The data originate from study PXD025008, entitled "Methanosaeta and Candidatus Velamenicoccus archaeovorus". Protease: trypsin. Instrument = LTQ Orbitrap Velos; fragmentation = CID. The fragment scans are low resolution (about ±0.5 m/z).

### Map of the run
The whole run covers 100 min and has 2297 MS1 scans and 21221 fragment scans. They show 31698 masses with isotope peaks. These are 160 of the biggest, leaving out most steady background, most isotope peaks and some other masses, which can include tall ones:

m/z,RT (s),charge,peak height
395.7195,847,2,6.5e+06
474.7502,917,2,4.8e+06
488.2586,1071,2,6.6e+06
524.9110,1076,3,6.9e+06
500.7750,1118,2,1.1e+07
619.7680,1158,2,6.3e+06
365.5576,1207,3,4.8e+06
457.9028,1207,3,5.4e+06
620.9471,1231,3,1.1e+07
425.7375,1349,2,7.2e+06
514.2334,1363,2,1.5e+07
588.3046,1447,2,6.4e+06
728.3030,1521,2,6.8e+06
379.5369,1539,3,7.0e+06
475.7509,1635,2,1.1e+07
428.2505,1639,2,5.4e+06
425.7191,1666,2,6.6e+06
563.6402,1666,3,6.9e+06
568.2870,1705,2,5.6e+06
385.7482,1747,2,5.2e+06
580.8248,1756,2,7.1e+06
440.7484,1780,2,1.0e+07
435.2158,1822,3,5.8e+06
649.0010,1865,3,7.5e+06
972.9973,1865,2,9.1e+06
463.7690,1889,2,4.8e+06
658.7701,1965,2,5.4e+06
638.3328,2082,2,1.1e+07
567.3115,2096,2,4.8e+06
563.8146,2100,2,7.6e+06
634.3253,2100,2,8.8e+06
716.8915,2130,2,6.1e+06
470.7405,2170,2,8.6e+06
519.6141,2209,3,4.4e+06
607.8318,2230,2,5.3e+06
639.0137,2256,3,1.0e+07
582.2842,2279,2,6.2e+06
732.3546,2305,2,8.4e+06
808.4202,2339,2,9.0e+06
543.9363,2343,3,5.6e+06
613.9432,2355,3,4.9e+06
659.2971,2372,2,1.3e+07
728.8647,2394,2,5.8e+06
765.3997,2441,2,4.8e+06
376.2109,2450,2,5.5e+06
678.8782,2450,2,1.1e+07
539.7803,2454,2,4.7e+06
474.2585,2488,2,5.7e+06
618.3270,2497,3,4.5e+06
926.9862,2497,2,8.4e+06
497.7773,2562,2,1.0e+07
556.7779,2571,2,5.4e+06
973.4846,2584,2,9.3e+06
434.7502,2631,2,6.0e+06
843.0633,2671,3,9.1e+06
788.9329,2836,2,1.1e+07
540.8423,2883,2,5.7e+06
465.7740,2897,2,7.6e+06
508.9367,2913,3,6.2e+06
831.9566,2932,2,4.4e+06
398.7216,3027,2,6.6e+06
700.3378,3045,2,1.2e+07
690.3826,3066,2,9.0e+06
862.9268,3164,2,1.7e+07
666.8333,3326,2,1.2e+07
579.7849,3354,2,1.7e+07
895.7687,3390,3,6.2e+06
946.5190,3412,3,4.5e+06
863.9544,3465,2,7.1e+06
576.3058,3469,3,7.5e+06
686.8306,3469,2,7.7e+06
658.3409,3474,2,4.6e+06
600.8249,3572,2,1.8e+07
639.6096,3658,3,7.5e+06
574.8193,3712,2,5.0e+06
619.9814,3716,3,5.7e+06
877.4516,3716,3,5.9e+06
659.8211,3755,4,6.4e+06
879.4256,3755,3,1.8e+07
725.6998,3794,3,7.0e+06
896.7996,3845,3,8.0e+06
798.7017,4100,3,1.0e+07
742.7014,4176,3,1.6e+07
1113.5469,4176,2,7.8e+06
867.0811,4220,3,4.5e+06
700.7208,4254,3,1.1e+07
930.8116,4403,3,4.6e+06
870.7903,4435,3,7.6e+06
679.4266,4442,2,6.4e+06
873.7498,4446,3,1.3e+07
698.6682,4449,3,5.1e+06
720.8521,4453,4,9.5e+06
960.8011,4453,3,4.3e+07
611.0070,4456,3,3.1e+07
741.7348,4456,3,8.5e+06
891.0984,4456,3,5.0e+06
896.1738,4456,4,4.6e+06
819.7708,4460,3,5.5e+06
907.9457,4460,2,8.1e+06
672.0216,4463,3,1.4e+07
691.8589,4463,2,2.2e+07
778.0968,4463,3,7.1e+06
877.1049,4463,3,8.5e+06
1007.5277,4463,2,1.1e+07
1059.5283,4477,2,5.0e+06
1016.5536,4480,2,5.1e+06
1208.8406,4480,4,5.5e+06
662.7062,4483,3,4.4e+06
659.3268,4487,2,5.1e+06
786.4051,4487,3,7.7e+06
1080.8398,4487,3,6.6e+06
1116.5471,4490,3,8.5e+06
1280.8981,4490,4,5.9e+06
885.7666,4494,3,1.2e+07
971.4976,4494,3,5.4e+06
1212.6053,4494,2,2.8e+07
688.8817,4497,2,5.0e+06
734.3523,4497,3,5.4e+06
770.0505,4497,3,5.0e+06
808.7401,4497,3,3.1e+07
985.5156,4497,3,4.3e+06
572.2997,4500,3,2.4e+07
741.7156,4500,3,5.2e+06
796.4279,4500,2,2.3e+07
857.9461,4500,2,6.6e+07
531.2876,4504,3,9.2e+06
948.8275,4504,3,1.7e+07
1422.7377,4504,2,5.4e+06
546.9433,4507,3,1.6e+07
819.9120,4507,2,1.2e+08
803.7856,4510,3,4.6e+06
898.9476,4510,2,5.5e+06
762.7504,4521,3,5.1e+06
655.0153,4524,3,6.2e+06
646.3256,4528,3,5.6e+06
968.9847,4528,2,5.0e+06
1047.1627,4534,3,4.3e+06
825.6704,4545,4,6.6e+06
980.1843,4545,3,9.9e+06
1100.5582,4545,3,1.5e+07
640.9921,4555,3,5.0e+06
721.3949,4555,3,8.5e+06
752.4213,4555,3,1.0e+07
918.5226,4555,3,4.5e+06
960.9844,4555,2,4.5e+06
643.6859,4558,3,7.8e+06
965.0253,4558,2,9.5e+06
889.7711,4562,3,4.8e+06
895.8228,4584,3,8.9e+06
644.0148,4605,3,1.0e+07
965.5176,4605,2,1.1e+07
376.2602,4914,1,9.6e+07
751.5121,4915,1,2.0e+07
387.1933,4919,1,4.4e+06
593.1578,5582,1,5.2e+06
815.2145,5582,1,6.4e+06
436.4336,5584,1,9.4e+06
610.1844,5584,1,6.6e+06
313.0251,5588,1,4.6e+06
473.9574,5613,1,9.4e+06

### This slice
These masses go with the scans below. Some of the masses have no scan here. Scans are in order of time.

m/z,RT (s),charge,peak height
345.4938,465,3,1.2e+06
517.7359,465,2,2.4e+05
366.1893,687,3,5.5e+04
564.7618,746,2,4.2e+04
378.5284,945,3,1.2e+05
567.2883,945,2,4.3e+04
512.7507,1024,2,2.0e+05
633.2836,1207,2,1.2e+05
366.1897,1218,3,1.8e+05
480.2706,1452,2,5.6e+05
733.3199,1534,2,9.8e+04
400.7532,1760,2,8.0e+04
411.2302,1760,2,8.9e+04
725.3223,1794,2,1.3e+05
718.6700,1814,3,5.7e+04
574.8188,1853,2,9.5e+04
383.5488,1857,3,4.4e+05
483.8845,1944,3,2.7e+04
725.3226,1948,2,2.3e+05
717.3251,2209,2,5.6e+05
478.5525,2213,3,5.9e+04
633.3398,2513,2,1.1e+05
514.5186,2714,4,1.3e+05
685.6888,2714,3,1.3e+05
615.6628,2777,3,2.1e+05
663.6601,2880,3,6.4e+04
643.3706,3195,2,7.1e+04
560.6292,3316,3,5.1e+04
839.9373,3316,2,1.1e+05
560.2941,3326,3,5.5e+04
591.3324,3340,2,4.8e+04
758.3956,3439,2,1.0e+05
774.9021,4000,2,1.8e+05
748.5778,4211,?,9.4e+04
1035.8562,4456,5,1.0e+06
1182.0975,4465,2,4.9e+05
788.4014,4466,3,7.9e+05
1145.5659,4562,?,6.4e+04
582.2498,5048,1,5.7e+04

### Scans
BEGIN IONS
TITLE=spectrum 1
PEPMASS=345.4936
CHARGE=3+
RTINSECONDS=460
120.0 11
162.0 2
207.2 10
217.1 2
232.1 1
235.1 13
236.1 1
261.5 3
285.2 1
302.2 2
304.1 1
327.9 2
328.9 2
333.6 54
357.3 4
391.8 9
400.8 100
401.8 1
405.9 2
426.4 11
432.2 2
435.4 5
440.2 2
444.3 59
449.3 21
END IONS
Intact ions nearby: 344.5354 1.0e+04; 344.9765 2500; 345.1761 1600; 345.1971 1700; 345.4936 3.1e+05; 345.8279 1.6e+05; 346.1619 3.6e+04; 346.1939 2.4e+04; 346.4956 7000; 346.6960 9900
First choice: FSSGSHAEGR
ID confidence: 99%
Peak identities: 357.3 is y7^2; 400.8 is y8^2; 444.3 is y9^2; 235.1 is b2; 391.8 is y8-H2O^2; 435.4 is y9-H2O^2; 207.2 is a2; 120.0 is Imm-F

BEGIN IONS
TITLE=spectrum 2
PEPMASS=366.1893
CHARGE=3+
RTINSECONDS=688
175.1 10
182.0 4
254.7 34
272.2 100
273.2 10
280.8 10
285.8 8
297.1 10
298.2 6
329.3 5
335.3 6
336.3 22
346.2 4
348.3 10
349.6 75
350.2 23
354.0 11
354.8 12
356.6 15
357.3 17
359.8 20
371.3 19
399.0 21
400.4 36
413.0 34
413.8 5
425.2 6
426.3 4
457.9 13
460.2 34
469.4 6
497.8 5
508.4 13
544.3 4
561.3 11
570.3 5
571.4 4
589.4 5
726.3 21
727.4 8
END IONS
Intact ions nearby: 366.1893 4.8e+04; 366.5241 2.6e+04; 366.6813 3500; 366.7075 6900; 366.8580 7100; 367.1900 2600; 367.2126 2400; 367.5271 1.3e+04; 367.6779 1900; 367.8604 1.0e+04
First choice: (pyro)-QADKYHVPR
ID confidence: 99%
Peak identities: 175.1 is y1; 272.2 is y2; 371.3 is y3; 508.4 is y4; 254.7 is y4^2; 336.3 is y5^2; 400.4 is y6^2; 457.9 is y7^2; 298.2 is b3; 426.3 is b4; 589.4 is b5; 726.3 is b6; 413.0 is b7^2; 354.8 is b6-H2O^2; 727.4 is b6 M+1

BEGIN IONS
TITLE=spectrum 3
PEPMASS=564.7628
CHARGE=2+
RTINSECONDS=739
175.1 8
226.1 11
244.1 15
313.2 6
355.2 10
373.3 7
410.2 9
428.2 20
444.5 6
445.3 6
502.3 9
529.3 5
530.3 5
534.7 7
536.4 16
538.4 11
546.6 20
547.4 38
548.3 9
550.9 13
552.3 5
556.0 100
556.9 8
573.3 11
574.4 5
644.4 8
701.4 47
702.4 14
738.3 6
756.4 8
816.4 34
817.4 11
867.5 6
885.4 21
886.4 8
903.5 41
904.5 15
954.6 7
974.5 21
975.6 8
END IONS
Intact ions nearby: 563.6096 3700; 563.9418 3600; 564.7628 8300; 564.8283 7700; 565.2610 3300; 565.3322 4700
First choice: GPASDGAAEEPK
ID confidence: 99%
Peak identities: 244.1 is y2; 373.3 is y3; 502.3 is y4; 573.3 is y5; 644.4 is y6; 701.4 is y7; 816.4 is y8; 903.5 is y9; 974.5 is y10; 536.4 is y11^2; 226.1 is b3; 313.2 is b4; 428.2 is b5; 756.4 is b9; 885.4 is b10; 355.2 is y3-H2O; 410.2 is b5-H2O; 538.4 is b7-H2O; 738.3 is b9-H2O; 867.5 is b10-H2O; 556.0 is prec-H2O^2; 574.4 is y5 M+1; 702.4 is y7 M+1; 817.4 is y8 M+1; 904.5 is y9 M+1; 975.6 is y10 M+1

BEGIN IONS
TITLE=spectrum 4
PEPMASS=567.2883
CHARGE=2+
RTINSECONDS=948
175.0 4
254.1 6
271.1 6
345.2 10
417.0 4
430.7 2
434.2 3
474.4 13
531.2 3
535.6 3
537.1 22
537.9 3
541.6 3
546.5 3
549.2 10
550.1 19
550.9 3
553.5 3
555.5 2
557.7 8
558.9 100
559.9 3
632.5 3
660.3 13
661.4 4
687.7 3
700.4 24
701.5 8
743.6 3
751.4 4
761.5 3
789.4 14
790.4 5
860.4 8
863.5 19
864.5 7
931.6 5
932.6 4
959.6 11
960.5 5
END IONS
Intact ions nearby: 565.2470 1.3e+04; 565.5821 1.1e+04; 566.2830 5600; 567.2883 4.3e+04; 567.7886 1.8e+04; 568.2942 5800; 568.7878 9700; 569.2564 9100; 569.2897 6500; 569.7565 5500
First choice: NRYPEEAVR
ID confidence: 99%
Peak identities: 175.0 is y1; 345.2 is y3; 474.4 is y4; 700.4 is y6; 863.5 is y7; 271.1 is b2; 434.2 is b3; 531.2 is b4; 660.3 is b5; 789.4 is b6; 860.4 is b7; 959.6 is b8; 254.1 is b2-NH3; 761.5 is a6; 931.6 is a8; 661.4 is b5 M+1; 701.5 is y6 M+1; 790.4 is b6 M+1; 864.5 is y7 M+1; 960.5 is b8 M+1

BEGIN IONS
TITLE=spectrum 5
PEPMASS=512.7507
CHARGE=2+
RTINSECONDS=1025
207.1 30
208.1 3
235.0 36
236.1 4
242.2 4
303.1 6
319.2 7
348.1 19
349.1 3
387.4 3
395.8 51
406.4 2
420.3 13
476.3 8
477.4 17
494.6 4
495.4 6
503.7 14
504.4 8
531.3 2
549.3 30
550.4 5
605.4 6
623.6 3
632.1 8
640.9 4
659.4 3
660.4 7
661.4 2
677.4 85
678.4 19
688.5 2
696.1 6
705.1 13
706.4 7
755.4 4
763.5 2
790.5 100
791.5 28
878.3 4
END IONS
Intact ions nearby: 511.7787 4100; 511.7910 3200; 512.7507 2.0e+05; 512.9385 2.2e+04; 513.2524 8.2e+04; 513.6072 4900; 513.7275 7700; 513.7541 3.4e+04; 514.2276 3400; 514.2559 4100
First choice: AYIQETGDK
ID confidence: 99%
Peak identities: 319.2 is y3; 420.3 is y4; 549.3 is y5; 677.4 is y6; 790.5 is y7; 395.8 is y7^2; 477.4 is y8^2; 235.0 is b2; 348.1 is b3; 476.3 is b4; 605.4 is b5; 706.4 is b6; 763.5 is b7; 878.3 is b8; 531.3 is y5-H2O; 659.4 is y6-H2O; 660.4 is y6-NH3; 688.5 is b6-H2O; 207.1 is a2; 503.7 is prec-H2O^2; 550.4 is y5 M+1; 661.4 is y6-NH3 M+1; 678.4 is y6 M+1; 791.5 is y7 M+1

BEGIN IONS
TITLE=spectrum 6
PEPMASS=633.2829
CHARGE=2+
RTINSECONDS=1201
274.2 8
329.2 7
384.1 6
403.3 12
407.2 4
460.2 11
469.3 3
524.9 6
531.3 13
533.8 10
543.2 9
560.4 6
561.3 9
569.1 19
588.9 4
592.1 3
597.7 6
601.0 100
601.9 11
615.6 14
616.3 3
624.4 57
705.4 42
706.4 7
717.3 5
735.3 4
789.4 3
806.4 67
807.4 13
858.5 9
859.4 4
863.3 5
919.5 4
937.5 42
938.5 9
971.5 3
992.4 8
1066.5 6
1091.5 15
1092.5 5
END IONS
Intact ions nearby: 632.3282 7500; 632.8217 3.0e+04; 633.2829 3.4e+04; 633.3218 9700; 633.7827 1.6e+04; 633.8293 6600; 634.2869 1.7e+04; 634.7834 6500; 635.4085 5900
First choice: AGAEMTC(pam)QEVR
ID confidence: 99%
Peak identities: 274.2 is y2; 403.3 is y3; 531.3 is y4; 705.4 is y5; 806.4 is y6; 937.5 is y7; 469.3 is y7^2; 1066.5 is y8; 533.8 is y8^2; 597.7 is y10^2; 329.2 is b4; 460.2 is b5; 561.3 is b6; 735.3 is b7; 863.3 is b8; 992.4 is b9; 1091.5 is b10; 789.4 is y6-NH3; 919.5 is y7-H2O; 560.4 is y9-H2O^2; 588.9 is y10-H2O^2; 543.2 is b6-H2O; 717.3 is b7-H2O; 624.4 is prec-H2O^2; 706.4 is y5 M+1; 807.4 is y6 M+1; 938.5 is y7 M+1; 1092.5 is b10 M+1

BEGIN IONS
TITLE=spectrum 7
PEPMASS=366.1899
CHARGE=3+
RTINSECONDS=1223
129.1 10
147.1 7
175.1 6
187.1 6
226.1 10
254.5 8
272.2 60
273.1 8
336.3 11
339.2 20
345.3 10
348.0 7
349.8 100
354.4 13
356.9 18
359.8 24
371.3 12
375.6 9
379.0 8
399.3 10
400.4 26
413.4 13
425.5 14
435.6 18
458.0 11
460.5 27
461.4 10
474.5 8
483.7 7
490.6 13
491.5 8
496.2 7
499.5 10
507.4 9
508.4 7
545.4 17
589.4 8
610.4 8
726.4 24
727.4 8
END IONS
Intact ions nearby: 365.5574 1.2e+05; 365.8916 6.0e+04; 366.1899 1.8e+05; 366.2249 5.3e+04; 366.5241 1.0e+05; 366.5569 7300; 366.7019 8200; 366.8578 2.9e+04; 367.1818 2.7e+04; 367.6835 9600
Same precursor as scan 2, but 9 min later. Recurring here: that scan's b6, b7^2, y1, y2, y3, y5^2, y6^2 and y7^2.
First choice: (pyro)-QADKYHVPR
ID confidence: 99%
Peak identities: 175.1 is y1; 272.2 is y2; 371.3 is y3; 336.3 is y5^2; 400.4 is y6^2; 458.0 is y7^2; 589.4 is b5; 726.4 is b6; 413.4 is b7^2; 727.4 is b6 M+1

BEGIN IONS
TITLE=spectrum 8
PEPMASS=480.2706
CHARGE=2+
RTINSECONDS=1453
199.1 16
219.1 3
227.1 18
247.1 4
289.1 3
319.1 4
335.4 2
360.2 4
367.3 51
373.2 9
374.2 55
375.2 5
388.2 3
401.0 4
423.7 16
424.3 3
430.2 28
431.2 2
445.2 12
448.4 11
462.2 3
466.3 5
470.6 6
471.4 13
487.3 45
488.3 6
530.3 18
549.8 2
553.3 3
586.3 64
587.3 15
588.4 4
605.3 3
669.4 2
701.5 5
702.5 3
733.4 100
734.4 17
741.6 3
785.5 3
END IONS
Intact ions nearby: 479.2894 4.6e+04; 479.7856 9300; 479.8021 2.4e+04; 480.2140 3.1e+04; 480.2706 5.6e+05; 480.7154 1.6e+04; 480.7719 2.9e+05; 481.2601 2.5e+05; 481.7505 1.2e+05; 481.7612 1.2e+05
First choice: IIM(ox)VGGPTR
ID confidence: 99%
Peak identities: 373.2 is y3; 430.2 is y4; 487.3 is y5; 586.3 is y6; 733.4 is y7; 367.3 is y7^2; 423.7 is y8^2; 227.1 is b2; 374.2 is b3; 530.3 is b5; 587.3 is b6; 785.5 is b8; 199.1 is a2; 445.2 is a4; 471.4 is prec-H2O^2; 375.2 is b3 M+1; 431.2 is y4 M+1; 488.3 is y5 M+1; 588.4 is b6 M+1; 734.4 is y7 M+1

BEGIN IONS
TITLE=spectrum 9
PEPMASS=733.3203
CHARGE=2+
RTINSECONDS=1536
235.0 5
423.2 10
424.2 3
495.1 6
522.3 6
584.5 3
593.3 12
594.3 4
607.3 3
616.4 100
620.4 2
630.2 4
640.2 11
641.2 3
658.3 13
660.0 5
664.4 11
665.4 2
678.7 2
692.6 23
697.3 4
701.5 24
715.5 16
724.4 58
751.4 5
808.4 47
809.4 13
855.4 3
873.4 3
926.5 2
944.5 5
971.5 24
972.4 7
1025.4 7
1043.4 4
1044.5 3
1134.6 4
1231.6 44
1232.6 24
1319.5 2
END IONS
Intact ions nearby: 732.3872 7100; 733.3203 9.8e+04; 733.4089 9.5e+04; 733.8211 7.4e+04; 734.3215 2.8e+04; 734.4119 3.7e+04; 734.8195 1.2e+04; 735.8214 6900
First choice: M(ox)SPYYGSAAVM(ox)EK
ID confidence: 99%
Peak identities: 423.2 is y3; 522.3 is y4; 593.3 is y5; 664.4 is y6; 751.4 is y7; 808.4 is y8; 971.5 is y9; 1134.6 is y10; 1231.6 is y11; 616.4 is y11^2; 660.0 is y12^2; 235.0 is b2; 495.1 is b4; 658.3 is b5; 715.5 is b6; 873.4 is b8; 944.5 is b9; 1043.4 is b10; 1319.5 is b12; 607.3 is y11-H2O^2; 640.2 is b5-H2O; 697.3 is b6-H2O; 855.4 is b8-H2O; 926.5 is b9-H2O; 1025.4 is b10-H2O; 630.2 is a5; 724.4 is prec-H2O^2; 424.2 is y3 M+1; 594.3 is y5 M+1; 665.4 is y6 M+1; 809.4 is y8 M+1; 972.4 is y9 M+1; 1044.5 is b10 M+1; 1232.6 is y11 M+1

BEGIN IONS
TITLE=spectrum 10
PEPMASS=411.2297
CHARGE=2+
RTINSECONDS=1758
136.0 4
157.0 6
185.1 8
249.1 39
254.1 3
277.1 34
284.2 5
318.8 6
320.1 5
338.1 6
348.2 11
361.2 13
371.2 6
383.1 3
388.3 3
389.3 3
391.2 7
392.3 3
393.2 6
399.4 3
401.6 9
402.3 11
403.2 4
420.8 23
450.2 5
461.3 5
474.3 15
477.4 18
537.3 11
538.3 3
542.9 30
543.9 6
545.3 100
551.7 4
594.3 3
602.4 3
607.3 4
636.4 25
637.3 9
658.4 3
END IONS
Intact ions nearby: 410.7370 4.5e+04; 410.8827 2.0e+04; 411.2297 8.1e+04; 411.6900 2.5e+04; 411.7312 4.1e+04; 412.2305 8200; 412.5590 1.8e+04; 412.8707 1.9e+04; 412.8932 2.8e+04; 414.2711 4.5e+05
First choice: IAYLADR
ID confidence: 40%
Not ruled out: another sequence or form (60%)
Peak identities: 361.2 is y3; 474.3 is y4; 637.3 is y5; 185.1 is b2; 348.2 is b3; 461.3 is b4; 320.1 is a3; 402.3 is prec-H2O^2; 136.0 is Imm-Y

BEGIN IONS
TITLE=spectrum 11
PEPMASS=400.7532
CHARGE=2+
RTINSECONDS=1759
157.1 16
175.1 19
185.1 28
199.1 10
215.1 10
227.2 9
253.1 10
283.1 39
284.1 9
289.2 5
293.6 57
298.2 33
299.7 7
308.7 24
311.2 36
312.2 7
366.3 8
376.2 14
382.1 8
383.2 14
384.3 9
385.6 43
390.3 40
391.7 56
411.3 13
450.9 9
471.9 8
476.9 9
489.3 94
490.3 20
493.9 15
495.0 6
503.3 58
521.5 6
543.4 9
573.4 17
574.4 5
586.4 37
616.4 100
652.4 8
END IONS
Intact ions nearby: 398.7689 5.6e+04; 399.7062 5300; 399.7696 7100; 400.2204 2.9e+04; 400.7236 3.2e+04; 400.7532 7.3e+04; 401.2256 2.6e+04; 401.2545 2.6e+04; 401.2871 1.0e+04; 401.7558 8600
First choice: ALLLTNR
ID confidence: 99%
Peak identities: 175.1 is y1; 289.2 is y2; 390.3 is y3; 503.3 is y4; 616.4 is y5; 308.7 is y5^2; 185.1 is b2; 298.2 is b3; 411.3 is b4; 299.7 is y5-H2O^2; 157.1 is y1-H2O or a2; 391.7 is prec-H2O^2

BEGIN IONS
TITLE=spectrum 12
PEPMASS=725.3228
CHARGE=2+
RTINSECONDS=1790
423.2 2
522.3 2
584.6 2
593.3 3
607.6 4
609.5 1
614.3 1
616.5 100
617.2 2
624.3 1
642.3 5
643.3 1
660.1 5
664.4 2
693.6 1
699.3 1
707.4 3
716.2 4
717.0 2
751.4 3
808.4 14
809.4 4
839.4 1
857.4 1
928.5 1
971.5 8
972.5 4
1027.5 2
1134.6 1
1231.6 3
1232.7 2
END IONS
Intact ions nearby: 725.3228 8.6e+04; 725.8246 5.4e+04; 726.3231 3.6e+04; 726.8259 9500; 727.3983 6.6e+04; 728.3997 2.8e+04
Against scan 9, the neutral mass is about 15.99 Da lighter. Recurring here: scan 9's y5, y6, y7, y8, y9, y11, y11^2 and y12^2. Shifted by that mass: scan 9's b5 to 642.3, b6 to 699.3, b8 to 857.4, b10 to 1027.5.
First choice: MSPYYGSAAVM(ox)EK
ID confidence: 99%
Peak identities: 522.3 is y4; 593.3 is y5; 664.4 is y6; 751.4 is y7; 808.4 is y8; 971.5 is y9; 1231.6 is y11; 616.5 is y11^2; 660.1 is y12^2; 642.3 is b5; 699.3 is b6; 857.4 is b8; 1027.5 is b10; 607.6 is y11-H2O^2; 624.3 is b5-H2O; 839.4 is b8-H2O; 643.3 is b5 M+1; 809.4 is y8 M+1; 972.5 is y9 M+1; 1232.7 is y11 M+1

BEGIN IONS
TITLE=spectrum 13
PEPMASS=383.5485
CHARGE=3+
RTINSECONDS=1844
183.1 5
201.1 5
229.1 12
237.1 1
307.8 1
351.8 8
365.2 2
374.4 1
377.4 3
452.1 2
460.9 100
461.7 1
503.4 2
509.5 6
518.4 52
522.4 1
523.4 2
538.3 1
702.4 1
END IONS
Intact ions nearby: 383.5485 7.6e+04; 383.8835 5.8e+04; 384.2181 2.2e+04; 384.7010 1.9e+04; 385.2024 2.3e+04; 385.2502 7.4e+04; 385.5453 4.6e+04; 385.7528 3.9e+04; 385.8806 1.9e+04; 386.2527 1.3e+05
First choice: LDFAAQDIKK
ID confidence: 90%
Peak identities: 702.4 is y6; 351.8 is y6^2; 460.9 is y8^2; 229.1 is b2; 509.5 is y9-H2O^2; 201.1 is a2; 518.4 is y9^2 or b5

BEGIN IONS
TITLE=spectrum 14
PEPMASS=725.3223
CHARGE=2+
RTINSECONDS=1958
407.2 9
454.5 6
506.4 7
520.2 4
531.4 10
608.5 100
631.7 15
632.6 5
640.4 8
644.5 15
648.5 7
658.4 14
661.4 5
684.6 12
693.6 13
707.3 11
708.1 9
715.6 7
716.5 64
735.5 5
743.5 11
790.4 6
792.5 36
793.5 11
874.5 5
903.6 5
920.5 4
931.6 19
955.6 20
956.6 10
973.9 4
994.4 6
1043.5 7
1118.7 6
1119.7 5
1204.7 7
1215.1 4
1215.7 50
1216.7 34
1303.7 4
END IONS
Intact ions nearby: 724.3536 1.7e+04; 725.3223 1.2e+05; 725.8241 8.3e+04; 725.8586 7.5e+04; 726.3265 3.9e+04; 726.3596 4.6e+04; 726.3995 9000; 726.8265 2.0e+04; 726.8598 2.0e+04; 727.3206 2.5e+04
Relative to scan 9, the neutral mass is about 16.00 Da lighter. Shared peaks include that scan's b5 and b10. Moved by the same mass: that scan's b12 to 1303.7, y3 to 407.2, y4 to 506.4, y6 to 648.5, y7 to 735.5.
First choice: M(ox)SPYYGSAAVMEK
ID confidence: 99%
Peak identities: 407.2 is y3; 506.4 is y4; 648.5 is y6; 735.5 is y7; 792.5 is y8; 955.6 is y9; 1118.7 is y10; 1215.7 is y11; 608.5 is y11^2; 658.4 is b5; 1043.5 is b10; 1303.7 is b12; 640.4 is b5-H2O; 716.5 is prec-H2O^2; 793.5 is y8 M+1; 956.6 is y9 M+1; 1216.7 is y11 M+1

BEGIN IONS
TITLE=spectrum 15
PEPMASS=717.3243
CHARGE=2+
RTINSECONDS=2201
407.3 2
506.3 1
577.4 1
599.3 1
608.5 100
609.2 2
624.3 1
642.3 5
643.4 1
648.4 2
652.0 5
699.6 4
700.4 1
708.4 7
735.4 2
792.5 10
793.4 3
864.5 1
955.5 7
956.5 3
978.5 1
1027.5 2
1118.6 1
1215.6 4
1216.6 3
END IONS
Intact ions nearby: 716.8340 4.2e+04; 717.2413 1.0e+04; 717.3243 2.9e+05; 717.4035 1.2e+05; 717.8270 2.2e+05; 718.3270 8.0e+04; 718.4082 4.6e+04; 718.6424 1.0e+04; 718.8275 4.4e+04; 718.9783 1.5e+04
Relative to scan 14, this peptide measures about 16.00 Da lighter. Shared peaks include scan 14's y3, y4, y8, y9, y11 and y11^2. Shifted by that mass: scan 14's b5 to 642.3, b10 to 1027.5.
First choice: MSPYYGSAAVMEK
ID confidence: 99%
Peak identities: 407.3 is y3; 506.3 is y4; 577.4 is y5; 792.5 is y8; 955.5 is y9; 1215.6 is y11; 608.5 is y11^2; 652.0 is y12^2; 642.3 is b5; 1027.5 is b10; 624.3 is b5-H2O; 708.4 is prec-H2O^2; 643.4 is b5 M+1; 793.4 is y8 M+1; 956.5 is y9 M+1; 1216.6 is y11 M+1

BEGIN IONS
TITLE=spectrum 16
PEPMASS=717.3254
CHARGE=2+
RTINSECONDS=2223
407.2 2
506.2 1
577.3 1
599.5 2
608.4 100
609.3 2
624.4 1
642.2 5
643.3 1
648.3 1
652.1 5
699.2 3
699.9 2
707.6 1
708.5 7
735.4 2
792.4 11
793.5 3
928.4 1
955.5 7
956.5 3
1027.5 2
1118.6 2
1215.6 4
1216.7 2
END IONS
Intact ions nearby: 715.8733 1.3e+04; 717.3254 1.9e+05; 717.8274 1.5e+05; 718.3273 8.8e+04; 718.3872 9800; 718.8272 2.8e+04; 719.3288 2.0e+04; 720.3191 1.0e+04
The same precursor as scan 15 and at about the same time. The peaks in common include that scan's y3, y4, y5, y8, y9, y11, y11^2 and y12^2.
First choice: MSPYYGSAAVMEK
ID confidence: 99%
Peak identities: 407.2 is y3; 506.2 is y4; 577.3 is y5; 792.4 is y8; 955.5 is y9; 1215.6 is y11; 608.4 is y11^2; 652.1 is y12^2; 642.2 is b5; 699.2 is b6; 928.4 is b9; 1027.5 is b10; 708.5 is prec-H2O^2; 643.3 is b5 M+1; 793.5 is y8 M+1; 956.5 is y9 M+1; 1216.7 is y11 M+1

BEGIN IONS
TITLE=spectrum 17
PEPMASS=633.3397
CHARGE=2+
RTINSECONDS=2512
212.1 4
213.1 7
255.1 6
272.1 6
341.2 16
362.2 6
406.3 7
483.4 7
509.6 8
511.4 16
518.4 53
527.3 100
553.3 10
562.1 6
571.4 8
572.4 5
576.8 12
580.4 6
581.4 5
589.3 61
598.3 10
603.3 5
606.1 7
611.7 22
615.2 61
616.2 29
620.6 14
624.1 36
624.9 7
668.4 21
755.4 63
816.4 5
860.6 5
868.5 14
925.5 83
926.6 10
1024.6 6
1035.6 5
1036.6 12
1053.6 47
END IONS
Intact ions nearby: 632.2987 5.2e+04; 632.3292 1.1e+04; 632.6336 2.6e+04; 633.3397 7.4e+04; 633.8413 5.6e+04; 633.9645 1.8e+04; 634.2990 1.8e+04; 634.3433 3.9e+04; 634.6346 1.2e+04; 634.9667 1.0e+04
First choice: IVQGLSDFTASK
ID confidence: 99%
Peak identities: 406.3 is y4; 553.3 is y5; 668.4 is y6; 755.4 is y7; 868.5 is y8; 925.5 is y9; 1053.6 is y10; 527.3 is y10^2; 576.8 is y11^2; 213.1 is b2; 341.2 is b3; 511.4 is b5; 598.3 is b6; 860.6 is b8; 1035.6 is y10-H2O; 1036.6 is y10-NH3; 518.4 is y10-H2O^2; 580.4 is b6-H2O; 483.4 is a5; 624.1 is prec-H2O^2; 926.6 is y9 M+1

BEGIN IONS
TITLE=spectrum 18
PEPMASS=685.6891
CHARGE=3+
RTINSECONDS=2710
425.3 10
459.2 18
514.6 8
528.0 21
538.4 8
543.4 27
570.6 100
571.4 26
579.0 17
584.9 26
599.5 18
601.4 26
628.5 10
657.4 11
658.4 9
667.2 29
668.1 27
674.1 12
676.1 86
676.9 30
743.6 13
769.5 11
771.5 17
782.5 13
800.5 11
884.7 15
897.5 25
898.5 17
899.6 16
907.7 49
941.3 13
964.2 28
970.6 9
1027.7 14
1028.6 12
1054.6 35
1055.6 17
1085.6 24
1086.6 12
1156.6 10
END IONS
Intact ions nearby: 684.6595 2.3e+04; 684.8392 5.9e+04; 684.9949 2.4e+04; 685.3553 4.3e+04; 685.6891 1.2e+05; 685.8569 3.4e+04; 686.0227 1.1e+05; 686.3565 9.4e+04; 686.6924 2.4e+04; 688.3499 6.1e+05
First choice: KITQVTEVAGMDDELHIR
ID confidence: 99%
Peak identities: 425.3 is y3; 538.4 is y4; 782.5 is y6; 897.5 is y7; 1028.6 is y8; 1085.6 is y9; 543.4 is y9^2; 1156.6 is y10; 579.0 is y10^2; 743.6 is y13^2; 907.7 is y16^2; 964.2 is y17^2; 570.6 is b5; 800.5 is b7; 970.6 is b9; 1027.7 is b10; 514.6 is b10^2; 884.7 is b16^2; 941.3 is b17^2; 628.5 is y11^2 or b12-H2O^2; 571.4 is b5 M+1; 898.5 is y7 M+1; 1086.6 is y9 M+1

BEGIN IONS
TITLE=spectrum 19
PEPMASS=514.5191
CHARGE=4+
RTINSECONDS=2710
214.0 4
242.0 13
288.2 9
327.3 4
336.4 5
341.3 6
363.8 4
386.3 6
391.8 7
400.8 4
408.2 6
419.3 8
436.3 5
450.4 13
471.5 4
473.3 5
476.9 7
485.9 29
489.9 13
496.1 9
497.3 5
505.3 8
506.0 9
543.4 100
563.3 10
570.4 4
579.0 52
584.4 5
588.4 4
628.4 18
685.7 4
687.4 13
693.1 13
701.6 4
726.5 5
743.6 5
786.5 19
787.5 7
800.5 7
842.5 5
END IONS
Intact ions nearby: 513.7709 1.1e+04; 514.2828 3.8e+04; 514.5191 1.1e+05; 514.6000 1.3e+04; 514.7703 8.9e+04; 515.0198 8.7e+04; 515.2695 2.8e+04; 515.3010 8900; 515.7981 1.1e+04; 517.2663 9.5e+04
Same neutral mass as scan 18, in a different charge state and at about the same time. The peaks in common include scan 18's b5, b7, y9^2, y10^2 and y13^2.
First choice: KITQVTEVAGMDDELHIR
ID confidence: 99%
Peak identities: 288.2 is y2; 543.4 is y9^2; 579.0 is y10^2; 419.3 is y11^3; 693.1 is y12^2; 743.6 is y13^2; 496.1 is y13^3; 242.0 is b2; 570.4 is b5; 336.4 is b6^2; 800.5 is b7; 400.8 is b7^2; 450.4 is b8^2; 485.9 is b9^2; 408.2 is y3-NH3; 628.4 is y11^2 or b12-H2O^2

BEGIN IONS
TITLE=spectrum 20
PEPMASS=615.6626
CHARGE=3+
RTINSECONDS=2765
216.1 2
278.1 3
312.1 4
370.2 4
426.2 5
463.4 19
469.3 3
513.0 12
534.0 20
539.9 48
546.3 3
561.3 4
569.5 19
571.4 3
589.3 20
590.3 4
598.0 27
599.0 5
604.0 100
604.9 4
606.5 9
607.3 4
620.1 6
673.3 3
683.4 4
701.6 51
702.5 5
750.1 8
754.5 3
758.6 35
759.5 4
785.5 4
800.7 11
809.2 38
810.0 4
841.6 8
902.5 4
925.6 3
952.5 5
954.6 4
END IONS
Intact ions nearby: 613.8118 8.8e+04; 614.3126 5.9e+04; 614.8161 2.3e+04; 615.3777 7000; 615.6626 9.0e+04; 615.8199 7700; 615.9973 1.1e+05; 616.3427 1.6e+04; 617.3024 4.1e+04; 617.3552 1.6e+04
First choice: EVTNYTLVLEHGQITK
ID confidence: 99%
Peak identities: 546.3 is y5; 683.4 is y6; 925.6 is y8; 463.4 is y8^2; 513.0 is y9^2; 569.5 is y10^2; 620.1 is y11^2; 701.6 is y12^2; 758.6 is y13^2; 809.2 is y14^2; 539.9 is y14^3; 312.1 is b3-H2O; 426.2 is b4-H2O; 589.3 is b5-H2O; 902.5 is b8-H2O

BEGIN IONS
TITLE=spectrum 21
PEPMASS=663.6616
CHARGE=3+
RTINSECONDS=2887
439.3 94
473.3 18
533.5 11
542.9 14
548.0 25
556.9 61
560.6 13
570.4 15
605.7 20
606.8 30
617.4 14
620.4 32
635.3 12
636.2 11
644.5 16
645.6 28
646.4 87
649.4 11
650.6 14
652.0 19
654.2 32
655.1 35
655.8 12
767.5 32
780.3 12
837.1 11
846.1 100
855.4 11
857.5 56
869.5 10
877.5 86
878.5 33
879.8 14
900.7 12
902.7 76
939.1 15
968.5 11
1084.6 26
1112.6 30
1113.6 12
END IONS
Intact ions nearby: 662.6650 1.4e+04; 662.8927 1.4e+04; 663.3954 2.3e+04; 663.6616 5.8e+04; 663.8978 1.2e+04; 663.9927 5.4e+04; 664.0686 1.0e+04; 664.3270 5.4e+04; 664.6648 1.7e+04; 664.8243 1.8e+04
First choice: GQIGDRELN(deam)GAPYDDLVR
ID confidence: 85%
Not ruled out: another sequence or form (15%)
Peak identities: 780.3 is y6; 877.5 is y7; 439.3 is y7^2; 560.6 is y10^2; 846.1 is y15^2; 902.7 is y16^2; 869.5 is b8; 1112.6 is b11; 556.9 is b11^2; 605.7 is b12^2; 837.1 is y15-H2O^2; 548.0 is b11-H2O^2; 617.4 is y5 or y11^2; 878.5 is y7 M+1; 1113.6 is b11 M+1

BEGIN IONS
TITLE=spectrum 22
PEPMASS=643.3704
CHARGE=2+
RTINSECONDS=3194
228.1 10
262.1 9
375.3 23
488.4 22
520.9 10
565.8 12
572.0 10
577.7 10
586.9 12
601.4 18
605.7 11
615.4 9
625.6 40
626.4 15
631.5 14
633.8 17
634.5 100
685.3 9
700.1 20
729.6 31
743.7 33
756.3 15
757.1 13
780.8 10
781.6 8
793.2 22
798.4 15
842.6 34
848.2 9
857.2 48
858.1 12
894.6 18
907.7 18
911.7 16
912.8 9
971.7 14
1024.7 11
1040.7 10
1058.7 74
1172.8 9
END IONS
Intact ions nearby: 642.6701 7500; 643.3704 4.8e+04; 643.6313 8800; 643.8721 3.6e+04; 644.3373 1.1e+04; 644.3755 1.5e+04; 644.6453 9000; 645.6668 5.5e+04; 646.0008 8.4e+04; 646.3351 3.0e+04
First choice: INSELQLIIDK
ID confidence: 99%
Peak identities: 262.1 is y2; 375.3 is y3; 488.4 is y4; 601.4 is y5; 729.6 is y6; 842.6 is y7; 971.7 is y8; 1058.7 is y9; 1172.8 is y10; 586.9 is y10^2; 228.1 is b2; 685.3 is b6; 798.4 is b7; 911.7 is b8; 1024.7 is b9; 1040.7 is y9-H2O; 894.6 is b8-NH3; 634.5 is prec-H2O^2; 912.8 is b8 M+1

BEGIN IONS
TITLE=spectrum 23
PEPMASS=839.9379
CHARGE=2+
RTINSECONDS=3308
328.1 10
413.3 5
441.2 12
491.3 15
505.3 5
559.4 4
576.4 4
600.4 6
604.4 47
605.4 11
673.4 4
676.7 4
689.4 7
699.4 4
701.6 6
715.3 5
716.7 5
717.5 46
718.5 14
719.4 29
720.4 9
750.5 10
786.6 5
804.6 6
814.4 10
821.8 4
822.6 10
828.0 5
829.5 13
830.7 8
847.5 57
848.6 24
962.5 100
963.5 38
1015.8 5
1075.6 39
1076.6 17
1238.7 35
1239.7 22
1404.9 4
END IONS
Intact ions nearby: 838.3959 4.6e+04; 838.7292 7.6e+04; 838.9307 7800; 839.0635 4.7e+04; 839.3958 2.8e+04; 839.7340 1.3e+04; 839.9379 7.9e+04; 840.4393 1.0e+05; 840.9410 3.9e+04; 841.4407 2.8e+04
First choice: IDVIYIDPPYNTGAK
ID confidence: 99%
Peak identities: 750.5 is y7; 847.5 is y8; 962.5 is y9; 1075.6 is y10; 1238.7 is y11; 676.7 is y12^2; 328.1 is b3; 441.2 is b4; 604.4 is b5; 717.5 is b6; 1404.9 is b12; 829.5 is y8-H2O; 699.4 is b6-H2O; 814.4 is b7-H2O; 413.3 is a4; 576.4 is a5; 689.4 is a6; 804.6 is a7; 605.4 is b5 M+1; 718.5 is b6 M+1; 830.7 is y8-H2O M+1; 848.6 is y8 M+1; 963.5 is y9 M+1; 1076.6 is y10 M+1; 1239.7 is y11 M+1

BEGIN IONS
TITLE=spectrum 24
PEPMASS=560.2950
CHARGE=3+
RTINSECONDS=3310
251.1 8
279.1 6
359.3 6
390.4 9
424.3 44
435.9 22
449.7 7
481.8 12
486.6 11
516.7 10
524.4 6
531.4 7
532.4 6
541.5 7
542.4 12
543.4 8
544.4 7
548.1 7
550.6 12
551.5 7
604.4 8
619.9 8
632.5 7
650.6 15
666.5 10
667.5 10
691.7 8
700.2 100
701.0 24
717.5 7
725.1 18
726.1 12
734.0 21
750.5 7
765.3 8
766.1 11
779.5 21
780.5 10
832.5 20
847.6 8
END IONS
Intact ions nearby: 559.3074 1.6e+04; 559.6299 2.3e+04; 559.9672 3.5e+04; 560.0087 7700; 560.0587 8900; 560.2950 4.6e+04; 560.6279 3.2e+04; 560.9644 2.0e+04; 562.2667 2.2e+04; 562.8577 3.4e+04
The same neutral mass as scan 23, at another charge and at about the same time. Shared peaks include that scan's b5, b6, y7 and y8.
First choice: IDVIYIDPPYNTGAK
ID confidence: 90%
Peak identities: 750.5 is y7; 847.6 is y8; 424.3 is y8^2; 481.8 is y9^2; 619.9 is y11^2; 604.4 is b5; 717.5 is b6; 832.5 is b7; 667.5 is y12-H2O^2

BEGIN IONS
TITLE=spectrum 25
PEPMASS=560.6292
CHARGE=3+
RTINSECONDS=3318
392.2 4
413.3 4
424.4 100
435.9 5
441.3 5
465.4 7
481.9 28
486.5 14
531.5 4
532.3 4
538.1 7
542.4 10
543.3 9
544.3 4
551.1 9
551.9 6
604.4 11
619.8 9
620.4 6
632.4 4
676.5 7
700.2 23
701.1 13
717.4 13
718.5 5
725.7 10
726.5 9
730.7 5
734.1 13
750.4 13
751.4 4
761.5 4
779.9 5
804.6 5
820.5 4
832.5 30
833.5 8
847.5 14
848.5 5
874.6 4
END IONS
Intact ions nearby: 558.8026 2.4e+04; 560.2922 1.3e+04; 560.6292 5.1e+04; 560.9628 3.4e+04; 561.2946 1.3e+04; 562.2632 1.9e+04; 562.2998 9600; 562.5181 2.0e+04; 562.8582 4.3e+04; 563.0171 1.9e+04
First choice: IDVIYIDPPYNTGAK selected as M+1
ID confidence: 99%
Peak identities: 750.4 is y7; 847.5 is y8; 424.4 is y8^2; 481.9 is y9^2; 619.8 is y11^2; 676.5 is y12^2; 725.7 is y13^2; 441.3 is b4; 604.4 is b5; 717.4 is b6; 832.5 is b7; 465.4 is b8^2; 413.3 is a4; 718.5 is b6 M+1; 751.4 is y7 M+1; 833.5 is b7 M+1; 848.5 is y8 M+1

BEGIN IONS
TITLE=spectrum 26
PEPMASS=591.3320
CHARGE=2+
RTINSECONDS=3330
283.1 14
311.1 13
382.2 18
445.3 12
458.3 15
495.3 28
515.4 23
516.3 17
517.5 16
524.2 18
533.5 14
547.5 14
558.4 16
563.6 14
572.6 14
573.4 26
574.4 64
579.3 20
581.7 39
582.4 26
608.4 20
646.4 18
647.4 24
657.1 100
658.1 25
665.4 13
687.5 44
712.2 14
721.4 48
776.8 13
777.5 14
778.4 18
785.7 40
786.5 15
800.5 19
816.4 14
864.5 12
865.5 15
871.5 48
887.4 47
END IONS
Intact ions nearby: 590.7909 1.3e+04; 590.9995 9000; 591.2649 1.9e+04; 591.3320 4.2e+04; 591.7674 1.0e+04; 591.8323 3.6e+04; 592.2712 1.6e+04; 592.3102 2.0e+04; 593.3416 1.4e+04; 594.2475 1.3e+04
First choice: FYALIGELQK
ID confidence: 99%
Peak identities: 574.4 is y5; 687.5 is y6; 800.5 is y7; 871.5 is y8; 311.1 is b2; 382.2 is b3; 495.3 is b4; 608.4 is b5; 665.4 is b6; 647.4 is b6-H2O; 283.1 is a2; 582.4 is prec-H2O^2

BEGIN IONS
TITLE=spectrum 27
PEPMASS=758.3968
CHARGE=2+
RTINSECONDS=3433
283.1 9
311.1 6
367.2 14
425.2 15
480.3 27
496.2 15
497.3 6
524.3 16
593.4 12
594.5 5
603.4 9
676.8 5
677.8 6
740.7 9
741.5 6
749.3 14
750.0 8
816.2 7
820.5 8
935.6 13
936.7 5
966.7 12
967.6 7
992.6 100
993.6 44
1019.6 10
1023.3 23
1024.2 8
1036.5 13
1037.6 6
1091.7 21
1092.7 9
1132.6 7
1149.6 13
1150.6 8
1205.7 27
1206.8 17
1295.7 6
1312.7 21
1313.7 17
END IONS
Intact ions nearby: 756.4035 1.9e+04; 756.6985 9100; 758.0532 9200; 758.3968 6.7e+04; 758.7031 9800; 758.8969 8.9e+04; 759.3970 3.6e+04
First choice: YFNVGDQVILYGK
ID confidence: 99%
Peak identities: 367.2 is y3; 480.3 is y4; 593.4 is y5; 820.5 is y7; 935.6 is y8; 992.6 is y9; 1091.7 is y10; 1205.7 is y11; 603.4 is y11^2; 311.1 is b2; 425.2 is b3; 524.3 is b4; 1036.5 is b9; 1149.6 is b10; 1312.7 is b11; 1019.6 is b9-NH3; 1132.6 is b10-NH3; 1295.7 is b11-NH3; 283.1 is a2; 496.2 is a4; 749.3 is prec-H2O^2; 594.5 is y5 M+1; 936.7 is y8 M+1; 993.6 is y9 M+1; 1037.6 is b9 M+1; 1092.7 is y10 M+1; 1150.6 is b10 M+1; 1206.8 is y11 M+1; 1313.7 is b11 M+1

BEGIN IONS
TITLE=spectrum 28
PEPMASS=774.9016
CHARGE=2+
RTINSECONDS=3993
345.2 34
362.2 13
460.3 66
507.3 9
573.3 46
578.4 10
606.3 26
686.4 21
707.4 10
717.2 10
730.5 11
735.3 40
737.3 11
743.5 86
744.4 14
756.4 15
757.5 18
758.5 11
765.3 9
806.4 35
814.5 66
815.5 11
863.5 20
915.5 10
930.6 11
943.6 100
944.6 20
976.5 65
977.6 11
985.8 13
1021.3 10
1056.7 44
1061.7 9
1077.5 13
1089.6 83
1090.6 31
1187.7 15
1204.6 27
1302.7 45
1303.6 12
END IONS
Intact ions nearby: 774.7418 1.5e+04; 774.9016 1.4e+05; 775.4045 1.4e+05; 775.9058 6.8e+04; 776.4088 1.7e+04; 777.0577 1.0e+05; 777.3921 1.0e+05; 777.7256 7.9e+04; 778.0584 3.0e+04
First choice: FVDMLEAGIIDPTK
ID confidence: 99%
Peak identities: 345.2 is y3; 460.3 is y4; 573.3 is y5; 686.4 is y6; 743.5 is y7; 814.5 is y8; 943.6 is y9; 1056.7 is y10; 1187.7 is y11; 1302.7 is y12; 362.2 is b3; 606.3 is b5; 735.3 is b6; 806.4 is b7; 863.5 is b8; 976.5 is b9; 1089.6 is b10; 1204.6 is b11; 707.4 is a6; 744.4 is y7 M+1; 815.5 is y8 M+1; 944.6 is y9 M+1; 977.6 is b9 M+1; 1090.6 is b10 M+1; 1303.6 is y12 M+1

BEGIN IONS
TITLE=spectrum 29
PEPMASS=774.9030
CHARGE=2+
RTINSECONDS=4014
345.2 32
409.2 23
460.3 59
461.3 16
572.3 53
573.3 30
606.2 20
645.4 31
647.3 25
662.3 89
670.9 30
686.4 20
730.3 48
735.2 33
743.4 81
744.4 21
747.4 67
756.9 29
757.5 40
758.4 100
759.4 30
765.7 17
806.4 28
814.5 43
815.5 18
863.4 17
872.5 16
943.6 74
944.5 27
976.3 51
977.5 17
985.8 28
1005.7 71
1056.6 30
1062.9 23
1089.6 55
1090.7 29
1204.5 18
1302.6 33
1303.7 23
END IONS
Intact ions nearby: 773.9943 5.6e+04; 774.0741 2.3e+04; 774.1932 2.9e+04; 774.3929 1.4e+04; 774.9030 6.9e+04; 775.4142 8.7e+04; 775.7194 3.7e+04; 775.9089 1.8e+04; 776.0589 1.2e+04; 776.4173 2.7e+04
Same precursor as scan 28 and at about the same time. Shared peaks include that scan's y4, y5, y6, y7, y8, y9, y10 and y12.
First choice: FVDMLEAGIIDPTK
ID confidence: 99%
Peak identities: 345.2 is y3; 460.3 is y4; 573.3 is y5; 686.4 is y6; 743.4 is y7; 814.5 is y8; 943.6 is y9; 1056.6 is y10; 1302.6 is y12; 606.2 is b5; 806.4 is b7; 863.4 is b8; 1089.6 is b10; 1204.5 is b11; 765.7 is prec-H2O^2; 461.3 is y4 M+1; 744.4 is y7 M+1; 815.5 is y8 M+1; 944.5 is y9 M+1; 1090.7 is b10 M+1; 1303.7 is y12 M+1

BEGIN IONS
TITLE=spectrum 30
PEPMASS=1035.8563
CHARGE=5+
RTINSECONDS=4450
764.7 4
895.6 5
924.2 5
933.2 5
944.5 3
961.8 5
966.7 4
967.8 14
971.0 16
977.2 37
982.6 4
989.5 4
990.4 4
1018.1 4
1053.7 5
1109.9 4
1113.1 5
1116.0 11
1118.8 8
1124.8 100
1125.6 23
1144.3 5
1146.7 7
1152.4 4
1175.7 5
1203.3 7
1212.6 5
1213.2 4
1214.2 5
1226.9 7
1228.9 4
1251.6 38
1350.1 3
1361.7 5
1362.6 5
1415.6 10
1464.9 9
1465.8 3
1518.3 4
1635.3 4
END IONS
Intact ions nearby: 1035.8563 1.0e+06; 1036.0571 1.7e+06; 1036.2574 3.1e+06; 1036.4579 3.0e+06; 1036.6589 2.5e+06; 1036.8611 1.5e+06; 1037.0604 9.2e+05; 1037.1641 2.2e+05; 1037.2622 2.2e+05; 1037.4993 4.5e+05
First choice: no reliable match

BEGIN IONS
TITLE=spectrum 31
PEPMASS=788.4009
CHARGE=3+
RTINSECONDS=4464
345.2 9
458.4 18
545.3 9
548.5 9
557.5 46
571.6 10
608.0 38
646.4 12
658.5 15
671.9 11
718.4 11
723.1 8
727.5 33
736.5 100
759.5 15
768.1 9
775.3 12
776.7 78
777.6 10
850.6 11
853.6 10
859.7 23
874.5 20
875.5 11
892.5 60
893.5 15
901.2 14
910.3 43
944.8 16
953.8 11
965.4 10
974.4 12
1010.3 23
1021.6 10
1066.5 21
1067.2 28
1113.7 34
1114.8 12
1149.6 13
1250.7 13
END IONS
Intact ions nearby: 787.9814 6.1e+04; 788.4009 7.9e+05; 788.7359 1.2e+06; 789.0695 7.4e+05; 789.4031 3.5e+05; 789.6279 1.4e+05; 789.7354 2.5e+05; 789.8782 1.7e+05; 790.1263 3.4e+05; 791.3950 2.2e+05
First choice: GMDLQTFVEQTPEQTSLILGR
ID confidence: 99%
Peak identities: 345.2 is y3; 458.4 is y4; 571.6 is y5; 658.5 is y6; 759.5 is y7; 1113.7 is y10; 557.5 is y10^2; 608.0 is y11^2; 671.9 is y12^2; 736.5 is y13^2; 859.7 is y15^2; 910.3 is y16^2; 974.4 is y17^2; 545.3 is b5; 646.4 is b6; 892.5 is b8; 1149.6 is b10; 1250.7 is b11; 853.6 is b15^2; 953.8 is b17^2; 1010.3 is b18^2; 548.5 is y10-H2O^2; 727.5 is y13-H2O^2; 850.6 is y15-H2O^2; 901.2 is y16-H2O^2; 775.3 is b7-H2O; 874.5 is b8-H2O; 1021.6 is b9 or y18-H2O^2; 875.5 is b8-H2O M+1; 893.5 is b8 M+1; 1114.8 is y10 M+1

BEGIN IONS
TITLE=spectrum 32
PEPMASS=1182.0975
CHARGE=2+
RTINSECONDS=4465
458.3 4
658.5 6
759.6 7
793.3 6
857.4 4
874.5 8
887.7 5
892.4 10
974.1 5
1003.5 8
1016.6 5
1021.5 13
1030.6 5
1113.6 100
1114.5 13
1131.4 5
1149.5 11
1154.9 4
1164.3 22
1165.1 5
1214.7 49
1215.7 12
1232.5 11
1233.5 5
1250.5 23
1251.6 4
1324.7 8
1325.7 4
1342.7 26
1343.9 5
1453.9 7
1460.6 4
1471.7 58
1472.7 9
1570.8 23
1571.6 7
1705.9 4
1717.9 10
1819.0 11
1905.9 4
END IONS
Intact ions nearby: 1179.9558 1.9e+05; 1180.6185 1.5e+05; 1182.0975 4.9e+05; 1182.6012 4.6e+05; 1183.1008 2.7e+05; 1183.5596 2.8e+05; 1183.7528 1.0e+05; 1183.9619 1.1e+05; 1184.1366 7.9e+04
The same neutral mass as scan 31, in a different charge state and at about the same time. Shared peaks include that scan's b8, b10, b11, y4, y6, y7, y10 and y17^2.
First choice: GMDLQTFVEQTPEQTSLILGR
ID confidence: 99%
Peak identities: 458.3 is y4; 658.5 is y6; 759.6 is y7; 887.7 is y8; 1016.6 is y9; 1113.6 is y10; 1214.7 is y11; 1342.7 is y12; 1471.7 is y13; 1570.8 is y14; 1717.9 is y15; 1819.0 is y16; 974.1 is y17^2; 1030.6 is y18^2; 793.3 is b7; 892.4 is b8; 1021.5 is b9; 1149.5 is b10; 1250.5 is b11; 1705.9 is b15; 1905.9 is b17; 1324.7 is y12-H2O; 1453.9 is y13-H2O; 874.5 is b8-H2O; 1003.5 is b9-H2O; 1131.4 is b10-H2O; 1232.5 is b11-H2O; 1114.5 is y10 M+1; 1215.7 is y11 M+1; 1251.6 is b11 M+1; 1343.9 is y12 M+1; 1472.7 is y13 M+1; 1571.6 is y14 M+1

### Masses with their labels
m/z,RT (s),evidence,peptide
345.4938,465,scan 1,FSSGSHAEGR
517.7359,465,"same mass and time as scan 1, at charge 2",FSSGSHAEGR
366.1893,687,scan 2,(pyro)-QADKYHVPR
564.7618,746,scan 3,GPASDGAAEEPK
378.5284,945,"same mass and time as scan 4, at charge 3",NRYPEEAVR
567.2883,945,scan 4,NRYPEEAVR
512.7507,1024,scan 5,AYIQETGDK
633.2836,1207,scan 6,AGAEMTC(pam)QEVR
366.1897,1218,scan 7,(pyro)-QADKYHVPR
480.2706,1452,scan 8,IIM(ox)VGGPTR
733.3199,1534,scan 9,M(ox)SPYYGSAAVM(ox)EK
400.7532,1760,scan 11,ALLLTNR
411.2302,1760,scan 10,IAYLADR (only a guess)
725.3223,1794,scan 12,MSPYYGSAAVM(ox)EK
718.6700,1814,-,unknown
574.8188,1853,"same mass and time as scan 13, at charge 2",LDFAAQDIKK
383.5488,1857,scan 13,LDFAAQDIKK
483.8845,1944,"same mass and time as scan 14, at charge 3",M(ox)SPYYGSAAVMEK
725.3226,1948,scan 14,M(ox)SPYYGSAAVMEK
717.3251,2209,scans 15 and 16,MSPYYGSAAVMEK
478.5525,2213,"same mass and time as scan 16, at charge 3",MSPYYGSAAVMEK
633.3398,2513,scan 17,IVQGLSDFTASK
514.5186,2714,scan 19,KITQVTEVAGMDDELHIR
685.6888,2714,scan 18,KITQVTEVAGMDDELHIR
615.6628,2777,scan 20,EVTNYTLVLEHGQITK
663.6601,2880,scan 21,GQIGDRELN(deam)GAPYDDLVR
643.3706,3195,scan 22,INSELQLIIDK
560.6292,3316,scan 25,IDVIYIDPPYNTGAK selected as M+1
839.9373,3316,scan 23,IDVIYIDPPYNTGAK
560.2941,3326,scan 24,IDVIYIDPPYNTGAK
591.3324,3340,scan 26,FYALIGELQK
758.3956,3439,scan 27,YFNVGDQVILYGK
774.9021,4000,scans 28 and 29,FVDMLEAGIIDPTK
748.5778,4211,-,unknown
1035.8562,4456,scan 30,unknown
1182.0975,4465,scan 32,GMDLQTFVEQTPEQTSLILGR
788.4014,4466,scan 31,GMDLQTFVEQTPEQTSLILGR
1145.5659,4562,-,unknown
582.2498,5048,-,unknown